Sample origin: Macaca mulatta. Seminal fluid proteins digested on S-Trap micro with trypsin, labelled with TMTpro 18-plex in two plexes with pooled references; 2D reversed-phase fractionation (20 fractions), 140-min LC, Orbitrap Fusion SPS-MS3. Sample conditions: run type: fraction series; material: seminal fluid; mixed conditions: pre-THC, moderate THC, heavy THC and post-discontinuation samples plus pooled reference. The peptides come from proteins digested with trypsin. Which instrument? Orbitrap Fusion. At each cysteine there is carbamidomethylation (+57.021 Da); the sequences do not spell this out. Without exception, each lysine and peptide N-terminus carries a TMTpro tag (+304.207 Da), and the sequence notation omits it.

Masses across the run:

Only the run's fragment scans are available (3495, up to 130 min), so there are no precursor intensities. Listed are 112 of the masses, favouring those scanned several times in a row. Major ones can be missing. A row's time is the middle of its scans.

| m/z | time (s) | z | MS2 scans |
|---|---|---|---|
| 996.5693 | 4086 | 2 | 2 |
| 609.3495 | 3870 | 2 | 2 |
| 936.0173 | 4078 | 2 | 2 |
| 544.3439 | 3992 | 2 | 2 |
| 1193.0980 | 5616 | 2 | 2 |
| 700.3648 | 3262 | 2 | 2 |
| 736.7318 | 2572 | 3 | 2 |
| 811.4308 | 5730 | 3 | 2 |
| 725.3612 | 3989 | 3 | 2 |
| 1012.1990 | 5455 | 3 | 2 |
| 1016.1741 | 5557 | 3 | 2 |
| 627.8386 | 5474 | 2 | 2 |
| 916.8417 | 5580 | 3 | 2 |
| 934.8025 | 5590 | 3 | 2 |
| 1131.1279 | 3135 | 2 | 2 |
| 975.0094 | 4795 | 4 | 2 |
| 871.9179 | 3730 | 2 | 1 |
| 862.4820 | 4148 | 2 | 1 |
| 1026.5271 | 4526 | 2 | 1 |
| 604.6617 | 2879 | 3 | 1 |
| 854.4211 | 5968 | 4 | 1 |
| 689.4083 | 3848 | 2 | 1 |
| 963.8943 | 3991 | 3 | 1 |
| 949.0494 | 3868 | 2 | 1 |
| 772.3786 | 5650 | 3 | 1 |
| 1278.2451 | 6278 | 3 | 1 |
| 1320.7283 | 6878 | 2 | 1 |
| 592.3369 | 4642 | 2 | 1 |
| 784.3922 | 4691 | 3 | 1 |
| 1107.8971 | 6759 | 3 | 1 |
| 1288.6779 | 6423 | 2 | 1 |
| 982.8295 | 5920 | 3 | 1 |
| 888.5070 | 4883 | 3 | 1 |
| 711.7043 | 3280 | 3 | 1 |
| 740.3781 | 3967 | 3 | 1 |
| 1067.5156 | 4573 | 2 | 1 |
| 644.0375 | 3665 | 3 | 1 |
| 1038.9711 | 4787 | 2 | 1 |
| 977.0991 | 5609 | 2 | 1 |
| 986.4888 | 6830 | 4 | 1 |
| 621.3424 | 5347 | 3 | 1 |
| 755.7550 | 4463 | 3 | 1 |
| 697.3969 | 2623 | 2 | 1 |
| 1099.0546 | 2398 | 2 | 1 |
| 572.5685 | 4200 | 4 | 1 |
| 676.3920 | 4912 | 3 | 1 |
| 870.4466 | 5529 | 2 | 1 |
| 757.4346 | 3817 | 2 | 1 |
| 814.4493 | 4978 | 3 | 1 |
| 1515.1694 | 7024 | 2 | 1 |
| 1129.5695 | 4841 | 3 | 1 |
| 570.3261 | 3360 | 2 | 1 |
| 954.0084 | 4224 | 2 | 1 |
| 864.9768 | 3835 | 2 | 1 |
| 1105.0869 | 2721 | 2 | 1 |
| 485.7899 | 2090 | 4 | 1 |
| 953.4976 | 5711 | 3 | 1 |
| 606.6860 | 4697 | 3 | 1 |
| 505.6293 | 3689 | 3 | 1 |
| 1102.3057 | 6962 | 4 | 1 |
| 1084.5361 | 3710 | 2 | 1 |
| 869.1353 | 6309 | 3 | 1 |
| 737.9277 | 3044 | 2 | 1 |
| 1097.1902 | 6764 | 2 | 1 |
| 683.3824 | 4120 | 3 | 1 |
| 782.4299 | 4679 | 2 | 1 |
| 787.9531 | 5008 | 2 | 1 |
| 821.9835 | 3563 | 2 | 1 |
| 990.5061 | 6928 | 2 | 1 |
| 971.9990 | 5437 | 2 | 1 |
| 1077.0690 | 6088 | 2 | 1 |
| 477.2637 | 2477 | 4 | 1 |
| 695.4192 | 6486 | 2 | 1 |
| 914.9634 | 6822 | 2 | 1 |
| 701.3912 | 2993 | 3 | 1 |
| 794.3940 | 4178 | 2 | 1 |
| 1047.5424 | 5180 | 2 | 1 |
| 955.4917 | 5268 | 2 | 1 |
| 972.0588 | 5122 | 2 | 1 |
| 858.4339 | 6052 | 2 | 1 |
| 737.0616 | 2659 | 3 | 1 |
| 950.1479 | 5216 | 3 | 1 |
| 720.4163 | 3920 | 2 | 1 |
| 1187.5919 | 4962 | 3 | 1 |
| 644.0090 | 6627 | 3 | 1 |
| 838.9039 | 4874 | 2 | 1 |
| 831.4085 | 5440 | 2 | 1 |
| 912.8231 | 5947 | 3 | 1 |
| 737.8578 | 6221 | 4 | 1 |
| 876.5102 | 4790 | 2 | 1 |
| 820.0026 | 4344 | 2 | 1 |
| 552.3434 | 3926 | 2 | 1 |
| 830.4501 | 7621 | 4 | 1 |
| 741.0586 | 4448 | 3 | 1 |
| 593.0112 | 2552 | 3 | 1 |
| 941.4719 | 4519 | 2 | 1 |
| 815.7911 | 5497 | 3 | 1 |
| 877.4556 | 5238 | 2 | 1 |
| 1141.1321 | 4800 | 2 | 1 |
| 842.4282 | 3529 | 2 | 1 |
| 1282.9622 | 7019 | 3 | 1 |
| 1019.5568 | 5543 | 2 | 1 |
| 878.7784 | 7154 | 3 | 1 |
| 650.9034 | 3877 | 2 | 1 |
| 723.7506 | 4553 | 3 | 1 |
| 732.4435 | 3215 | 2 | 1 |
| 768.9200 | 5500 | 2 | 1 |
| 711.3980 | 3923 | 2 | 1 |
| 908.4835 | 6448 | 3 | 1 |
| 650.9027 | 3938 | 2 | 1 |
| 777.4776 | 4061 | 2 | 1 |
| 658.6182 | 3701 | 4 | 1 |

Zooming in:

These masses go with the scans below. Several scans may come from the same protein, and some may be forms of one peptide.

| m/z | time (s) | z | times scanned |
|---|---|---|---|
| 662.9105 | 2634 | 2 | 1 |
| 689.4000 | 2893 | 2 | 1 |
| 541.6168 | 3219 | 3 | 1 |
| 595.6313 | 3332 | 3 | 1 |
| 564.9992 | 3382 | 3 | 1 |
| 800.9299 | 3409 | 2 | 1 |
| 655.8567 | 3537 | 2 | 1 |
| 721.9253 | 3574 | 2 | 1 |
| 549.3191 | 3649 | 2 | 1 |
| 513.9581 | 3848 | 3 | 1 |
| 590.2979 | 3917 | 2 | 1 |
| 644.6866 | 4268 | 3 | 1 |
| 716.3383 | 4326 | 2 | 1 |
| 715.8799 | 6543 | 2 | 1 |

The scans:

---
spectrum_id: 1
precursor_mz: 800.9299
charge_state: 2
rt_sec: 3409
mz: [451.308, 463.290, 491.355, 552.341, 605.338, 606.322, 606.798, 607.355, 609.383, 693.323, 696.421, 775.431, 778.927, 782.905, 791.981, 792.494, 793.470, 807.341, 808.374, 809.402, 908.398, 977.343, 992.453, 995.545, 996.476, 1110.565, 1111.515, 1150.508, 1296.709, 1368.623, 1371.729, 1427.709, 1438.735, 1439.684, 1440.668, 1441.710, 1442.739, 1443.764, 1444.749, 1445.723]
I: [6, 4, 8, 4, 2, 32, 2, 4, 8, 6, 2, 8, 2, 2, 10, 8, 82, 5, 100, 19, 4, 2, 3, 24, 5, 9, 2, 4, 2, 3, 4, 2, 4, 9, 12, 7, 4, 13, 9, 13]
Proposed peptide: WDSDPSGTK
Confidence: 99%
Source protein: Amyloid-beta A4 protein (EGK_13348, A0A8J8XRV9)
What each peak is:
ion	m/z
y(1)	451.308
y(3)	609.383
y(4)	696.421
y(5)	793.470
y(7)	995.545
y(8)	1110.565
b(2)	606.322
b(3)	693.323
b(4)	808.374
b(6)	992.453
b(8)	1150.508
y(5)-H2O	775.431
a(1)	463.290

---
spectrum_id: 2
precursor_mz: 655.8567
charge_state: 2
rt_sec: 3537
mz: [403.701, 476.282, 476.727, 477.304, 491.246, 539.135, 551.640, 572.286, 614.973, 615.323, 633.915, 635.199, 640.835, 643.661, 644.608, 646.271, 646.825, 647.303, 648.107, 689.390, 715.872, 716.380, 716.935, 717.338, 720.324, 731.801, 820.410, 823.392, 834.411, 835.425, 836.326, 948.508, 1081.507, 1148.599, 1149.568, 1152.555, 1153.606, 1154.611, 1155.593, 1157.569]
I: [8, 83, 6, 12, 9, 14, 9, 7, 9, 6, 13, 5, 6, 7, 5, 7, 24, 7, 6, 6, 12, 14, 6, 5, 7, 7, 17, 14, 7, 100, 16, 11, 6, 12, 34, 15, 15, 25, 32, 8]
Proposed peptide: WTQDLSTR
Confidence: 90%
Source protein: Beta-glucuronidase (GUSB, H9YYQ3)
What each peak is:
ion	m/z
y(4)	476.282
y(7)	820.410
b(4)	835.425
b(5)	948.508
p-H2O²⁺	646.825

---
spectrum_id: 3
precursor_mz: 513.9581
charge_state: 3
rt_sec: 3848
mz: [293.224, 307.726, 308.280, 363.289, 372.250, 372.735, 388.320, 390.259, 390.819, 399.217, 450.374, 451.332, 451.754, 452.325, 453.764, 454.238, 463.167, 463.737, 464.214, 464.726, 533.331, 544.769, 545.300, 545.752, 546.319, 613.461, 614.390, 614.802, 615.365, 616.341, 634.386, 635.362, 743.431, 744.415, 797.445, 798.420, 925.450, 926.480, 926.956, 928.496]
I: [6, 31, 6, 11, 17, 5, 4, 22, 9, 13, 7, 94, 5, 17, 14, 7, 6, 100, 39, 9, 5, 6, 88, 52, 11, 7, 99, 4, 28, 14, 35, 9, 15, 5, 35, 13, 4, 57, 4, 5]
Proposed peptide: DITYEYK
Confidence: 99%
Source protein: Protein-glutamine gamma-glutamyltransferase 4 (TGM4, A0A5F8AHV0)
What each peak is:
ion	m/z
y(1)	451.332
y(2)	614.390
y(3)	743.431
y(4)²⁺	453.764
b(2)	533.331
b(3)	634.386
b(4)	797.445
b(5)	926.480

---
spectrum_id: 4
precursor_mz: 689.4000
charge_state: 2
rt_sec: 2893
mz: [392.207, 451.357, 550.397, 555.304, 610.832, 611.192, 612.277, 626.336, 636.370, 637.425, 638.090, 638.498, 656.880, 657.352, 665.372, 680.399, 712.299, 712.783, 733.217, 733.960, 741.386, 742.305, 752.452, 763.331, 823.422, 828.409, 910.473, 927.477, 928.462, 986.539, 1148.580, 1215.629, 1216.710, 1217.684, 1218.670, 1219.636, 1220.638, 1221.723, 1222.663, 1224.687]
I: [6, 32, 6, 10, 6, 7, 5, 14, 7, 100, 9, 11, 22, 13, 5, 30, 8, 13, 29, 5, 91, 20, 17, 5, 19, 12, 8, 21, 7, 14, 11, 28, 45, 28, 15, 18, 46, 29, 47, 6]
Proposed peptide: TGYDSVK
Confidence: 98%
Source protein: TBC1 domain family member 14 (TBC1D14, G7MSI0)
What each peak is:
ion	m/z
y(2)	550.397
y(3)	637.425
y(4)	752.452
b(4)	741.386
b(5)	828.409
b(6)	927.477
p-H2O²⁺	680.399

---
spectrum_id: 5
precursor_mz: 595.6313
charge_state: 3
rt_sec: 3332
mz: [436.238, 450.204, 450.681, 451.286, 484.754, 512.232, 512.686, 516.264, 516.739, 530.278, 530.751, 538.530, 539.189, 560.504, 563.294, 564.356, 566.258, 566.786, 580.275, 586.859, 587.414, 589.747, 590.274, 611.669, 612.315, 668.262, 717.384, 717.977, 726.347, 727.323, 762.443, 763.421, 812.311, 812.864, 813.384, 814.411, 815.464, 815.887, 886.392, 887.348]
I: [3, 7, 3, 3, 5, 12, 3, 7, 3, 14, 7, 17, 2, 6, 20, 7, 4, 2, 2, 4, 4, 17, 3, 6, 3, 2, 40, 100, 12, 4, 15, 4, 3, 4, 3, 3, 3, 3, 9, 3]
Proposed peptide: GVVSDHCYPFSGR
Confidence: 90%
Source protein: Serine incorporator 2 (SERINC2, A0A1D5QFC3)
What each peak is:
ion	m/z
y(5)	563.294
y(6)	726.347
y(7)	886.392
y(8)²⁺	512.232
b(5)	762.443
b(7)²⁺	530.278

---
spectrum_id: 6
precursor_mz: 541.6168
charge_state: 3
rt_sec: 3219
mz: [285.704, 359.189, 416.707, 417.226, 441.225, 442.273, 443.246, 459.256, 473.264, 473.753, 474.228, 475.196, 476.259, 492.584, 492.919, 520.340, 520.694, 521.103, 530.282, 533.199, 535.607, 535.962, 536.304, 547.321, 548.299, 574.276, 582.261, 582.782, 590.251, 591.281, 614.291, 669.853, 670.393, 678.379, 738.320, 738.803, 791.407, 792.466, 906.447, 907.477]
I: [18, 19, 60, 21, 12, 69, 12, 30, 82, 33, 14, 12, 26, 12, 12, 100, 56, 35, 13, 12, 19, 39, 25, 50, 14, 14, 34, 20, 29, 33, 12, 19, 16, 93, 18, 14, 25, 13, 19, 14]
Proposed peptide: HQM[Oxidation]DLMATLSR
Confidence: 99%
Source protein: Serpin family F member 2 (SERPINF2, F7BTD3)
What each peak is:
ion	m/z
y(5)	547.321
y(6)	678.379
y(8)	906.447
y(10)²⁺	591.281
b(1)	442.273
b(3)²⁺	359.189
b(4)²⁺	416.707
b(7)²⁺	574.276
y(4)-NH3	459.256
y(5)-NH3	530.282
y(10)-H2O²⁺	582.261
y(10)-NH3²⁺	582.782
p-H2O³⁺	535.607

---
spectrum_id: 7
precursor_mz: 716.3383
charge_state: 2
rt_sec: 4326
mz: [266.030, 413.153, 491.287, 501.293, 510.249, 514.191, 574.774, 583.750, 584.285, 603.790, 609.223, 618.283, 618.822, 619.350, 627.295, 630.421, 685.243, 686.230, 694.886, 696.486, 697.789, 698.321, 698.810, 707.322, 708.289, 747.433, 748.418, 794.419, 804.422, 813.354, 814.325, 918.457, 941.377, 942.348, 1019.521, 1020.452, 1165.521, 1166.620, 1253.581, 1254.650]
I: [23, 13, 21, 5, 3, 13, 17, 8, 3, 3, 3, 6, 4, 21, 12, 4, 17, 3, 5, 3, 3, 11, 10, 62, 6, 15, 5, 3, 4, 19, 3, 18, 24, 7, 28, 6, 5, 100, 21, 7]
Proposed peptide: WQQGNTFSC
Confidence: 99%
Source protein: Ig-like domain-containing protein (F7HL06)
What each peak is:
ion	m/z
y(3)	413.153
y(4)	514.191
y(6)	685.243
y(8)	941.377
b(1)	491.287
b(2)	619.350
b(3)	747.433
b(4)	804.422
b(5)	918.457
b(6)	1019.521
b(7)	1166.620
b(8)	1253.581
p-H2O²⁺	707.322

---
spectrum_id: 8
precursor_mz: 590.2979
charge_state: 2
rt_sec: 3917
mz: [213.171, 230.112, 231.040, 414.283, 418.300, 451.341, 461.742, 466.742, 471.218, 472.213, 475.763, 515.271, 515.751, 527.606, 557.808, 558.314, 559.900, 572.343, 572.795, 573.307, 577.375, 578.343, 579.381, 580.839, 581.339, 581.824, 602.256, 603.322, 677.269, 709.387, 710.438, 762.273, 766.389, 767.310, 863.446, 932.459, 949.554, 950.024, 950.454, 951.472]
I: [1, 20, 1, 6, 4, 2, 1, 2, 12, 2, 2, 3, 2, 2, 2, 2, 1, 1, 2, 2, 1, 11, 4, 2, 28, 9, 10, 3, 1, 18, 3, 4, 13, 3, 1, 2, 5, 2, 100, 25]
Proposed peptide: LCMGPSPN
Confidence: 99%
Source protein: Serotransferrin (TF, F7DHR8)
What each peak is:
ion	m/z
y(2)	230.112
y(5)	471.218
y(6)	602.256
y(7)	762.273
b(1)	418.300
b(2)	578.343
b(3)	709.387
b(4)	766.389
b(5)	863.446
b(6)	950.454
b(6)-H2O	932.459
y(5) iso1	472.213
b(6) iso1	951.472

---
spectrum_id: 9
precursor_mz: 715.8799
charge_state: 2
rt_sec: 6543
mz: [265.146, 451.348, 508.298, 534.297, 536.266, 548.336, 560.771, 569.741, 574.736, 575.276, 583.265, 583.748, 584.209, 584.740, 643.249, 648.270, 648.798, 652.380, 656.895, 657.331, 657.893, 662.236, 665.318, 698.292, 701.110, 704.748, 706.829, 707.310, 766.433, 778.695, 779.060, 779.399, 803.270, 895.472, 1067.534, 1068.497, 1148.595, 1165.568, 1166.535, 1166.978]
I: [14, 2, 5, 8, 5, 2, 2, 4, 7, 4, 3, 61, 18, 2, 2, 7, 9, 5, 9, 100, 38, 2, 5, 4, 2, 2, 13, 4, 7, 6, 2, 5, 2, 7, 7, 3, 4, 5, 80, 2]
Proposed peptide: SFLNEDGVFV
Confidence: 90%
Source protein: Inactive ribonuclease-like protein 9 (RNASE9, Q7YRH3)
What each peak is:
ion	m/z
y(2)	265.146
y(5)	536.266
y(6)	665.318
b(3)	652.380
b(4)	766.433
b(5)	895.472
b(7)	1067.534
b(8)-H2O	1148.595

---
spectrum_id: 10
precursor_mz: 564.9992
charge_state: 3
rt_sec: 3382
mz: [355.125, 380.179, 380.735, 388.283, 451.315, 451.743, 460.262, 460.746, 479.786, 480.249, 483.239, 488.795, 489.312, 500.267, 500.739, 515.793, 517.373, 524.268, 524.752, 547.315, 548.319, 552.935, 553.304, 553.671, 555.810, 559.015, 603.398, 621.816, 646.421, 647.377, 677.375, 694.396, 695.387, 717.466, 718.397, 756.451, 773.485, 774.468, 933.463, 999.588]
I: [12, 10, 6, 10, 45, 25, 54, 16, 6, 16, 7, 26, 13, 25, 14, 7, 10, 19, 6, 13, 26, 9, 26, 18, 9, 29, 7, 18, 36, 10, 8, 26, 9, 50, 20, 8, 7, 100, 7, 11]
Proposed peptide: LVEAGPQENK
Confidence: 99%
Source protein: Carbonic anhydrase (CA4, F6PNY6)
What each peak is:
ion	m/z
y(1)	451.315
y(3)	694.396
y(5)²⁺	460.262
b(2)	517.373
b(3)	646.421
b(4)	717.466
b(5)	774.468
b(7)	999.588
y(2)-NH3	548.319
y(3)-NH3	677.375
y(5)-NH3²⁺	451.743
y(6)-H2O²⁺	479.786
y(6)-NH3²⁺	480.249
y(7)-NH3²⁺	515.793
b(5)-H2O	756.451
p-H2O³⁺	559.015

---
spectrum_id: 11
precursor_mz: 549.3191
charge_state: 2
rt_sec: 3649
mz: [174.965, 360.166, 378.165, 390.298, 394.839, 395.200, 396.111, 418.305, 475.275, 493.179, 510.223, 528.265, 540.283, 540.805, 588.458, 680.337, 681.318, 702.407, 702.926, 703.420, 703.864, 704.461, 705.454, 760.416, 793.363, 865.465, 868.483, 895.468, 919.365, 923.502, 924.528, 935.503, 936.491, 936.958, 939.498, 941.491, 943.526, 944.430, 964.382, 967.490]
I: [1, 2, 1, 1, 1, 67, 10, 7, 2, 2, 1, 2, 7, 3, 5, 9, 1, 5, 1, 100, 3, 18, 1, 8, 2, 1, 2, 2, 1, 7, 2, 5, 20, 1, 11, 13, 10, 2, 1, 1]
Proposed peptide: LGLDGYR
Confidence: 98%
Source protein: Lysozyme C (LYZ, P30201)
What each peak is:
ion	m/z
y(3)	395.200
y(4)	510.223
y(6)	680.337
b(4)	703.420
b(6)	923.502
y(3)-NH3	378.165
a(1)	390.298
p-NH3²⁺	540.805

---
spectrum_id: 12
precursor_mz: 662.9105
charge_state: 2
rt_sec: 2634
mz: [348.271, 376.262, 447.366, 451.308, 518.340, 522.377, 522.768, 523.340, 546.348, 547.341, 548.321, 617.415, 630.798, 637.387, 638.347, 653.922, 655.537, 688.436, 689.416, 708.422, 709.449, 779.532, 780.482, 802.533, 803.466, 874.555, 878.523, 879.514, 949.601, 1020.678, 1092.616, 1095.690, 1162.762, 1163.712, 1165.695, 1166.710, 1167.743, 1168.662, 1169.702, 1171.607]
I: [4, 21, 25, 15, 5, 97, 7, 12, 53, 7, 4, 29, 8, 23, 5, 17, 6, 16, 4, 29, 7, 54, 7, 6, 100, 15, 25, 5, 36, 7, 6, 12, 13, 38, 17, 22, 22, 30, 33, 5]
Proposed peptide: AAVAADAK
Confidence: 99%
Source protein: Glutathione hydrolase (LOC700936, A0A5F7ZVA7)
What each peak is:
ion	m/z
y(1)	451.308
y(2)	522.377
y(3)	637.387
y(4)	708.422
y(6)	878.523
y(7)	949.601
b(1)	376.262
b(3)	546.348
b(4)	617.415
b(5)	688.436
b(6)	803.466
a(1)	348.271
p-H2O²⁺	653.922
y(6) iso1	879.514

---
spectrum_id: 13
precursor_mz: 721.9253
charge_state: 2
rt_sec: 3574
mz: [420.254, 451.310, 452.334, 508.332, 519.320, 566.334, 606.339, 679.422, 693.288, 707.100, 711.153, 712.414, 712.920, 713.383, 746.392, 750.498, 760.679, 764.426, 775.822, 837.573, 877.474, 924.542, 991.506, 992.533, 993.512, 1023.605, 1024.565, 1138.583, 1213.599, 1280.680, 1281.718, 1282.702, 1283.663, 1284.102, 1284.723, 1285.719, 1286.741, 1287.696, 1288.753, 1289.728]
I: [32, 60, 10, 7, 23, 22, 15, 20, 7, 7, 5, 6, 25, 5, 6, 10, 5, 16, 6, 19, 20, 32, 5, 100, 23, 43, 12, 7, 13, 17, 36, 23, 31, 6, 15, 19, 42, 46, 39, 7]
Proposed peptide: DVSSALDK
Confidence: 99%
Source protein: Apolipoprotein C-I, basic form (APOC1B, H9FNA4)
What each peak is:
ion	m/z
y(1)	451.310
y(2)	566.334
y(3)	679.422
y(4)	750.498
y(6)	924.542
y(7)	1023.605
b(1)	420.254
b(2)	519.320
b(3)	606.339
b(5)	764.426
b(6)	877.474
b(7)	992.533
b(5)-H2O	746.392
p-H2O²⁺	712.920
p-NH3²⁺	713.383

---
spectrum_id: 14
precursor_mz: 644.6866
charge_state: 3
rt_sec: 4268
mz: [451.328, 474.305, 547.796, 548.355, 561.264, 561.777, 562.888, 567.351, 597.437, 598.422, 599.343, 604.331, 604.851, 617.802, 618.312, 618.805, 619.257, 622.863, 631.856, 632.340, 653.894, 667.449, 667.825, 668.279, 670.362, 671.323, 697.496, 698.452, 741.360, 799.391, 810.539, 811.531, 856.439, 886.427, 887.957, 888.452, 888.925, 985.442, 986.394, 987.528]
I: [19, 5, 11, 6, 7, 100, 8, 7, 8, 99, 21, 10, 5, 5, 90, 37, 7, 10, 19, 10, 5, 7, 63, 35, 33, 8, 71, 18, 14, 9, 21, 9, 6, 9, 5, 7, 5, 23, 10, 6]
Proposed peptide: YSDEGEHLVFK
Confidence: 99%
Source protein: ADAM metallopeptidase domain 7 (ADAM7, A0A5K1VF20)
What each peak is:
ion	m/z
y(1)	451.328
y(4)	810.539
y(5)²⁺	474.305
y(7)²⁺	567.351
y(8)²⁺	631.856
b(3)	670.362
b(4)	799.391
b(5)	856.439
b(6)	985.442
b(7)²⁺	561.777
b(8)²⁺	618.312
b(9)²⁺	667.825
b(10)²⁺	741.360
y(8)-H2O²⁺	622.863
b(8)²⁺ iso1	618.805
y(4) iso1	811.531

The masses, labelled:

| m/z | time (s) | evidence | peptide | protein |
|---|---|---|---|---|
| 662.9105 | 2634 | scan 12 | AAVAADAK | Glutathione hydrolase (A0A5F7ZVA7) |
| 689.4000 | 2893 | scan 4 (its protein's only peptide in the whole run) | TGYDSVK | TBC1D14 (rests on one peptide) |
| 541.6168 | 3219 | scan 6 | HQM[Oxidation]DLMATLSR | SERPINF2 |
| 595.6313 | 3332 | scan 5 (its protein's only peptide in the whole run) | GVVSDHCYPFSGR | SERINC2 (rests on one peptide) |
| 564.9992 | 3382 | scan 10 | LVEAGPQENK | CA4 |
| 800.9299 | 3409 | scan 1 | WDSDPSGTK | Amyloid-beta A4 protein (A0A8J8XRV9) |
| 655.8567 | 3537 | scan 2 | WTQDLSTR | GUSB |
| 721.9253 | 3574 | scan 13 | DVSSALDK | APOC1B |
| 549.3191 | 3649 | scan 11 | LGLDGYR | LYZ |
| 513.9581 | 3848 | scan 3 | DITYEYK | TGM4 |
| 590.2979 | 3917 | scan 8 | LCMGPSPN | Serotransferrin (F7DHR8) |
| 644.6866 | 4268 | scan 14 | YSDEGEHLVFK | ADAM7 |
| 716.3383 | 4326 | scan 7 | WQQGNTFSC | Ig-like domain-containing protein (F7HL06) |
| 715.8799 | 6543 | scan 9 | SFLNEDGVFV | RNASE9 |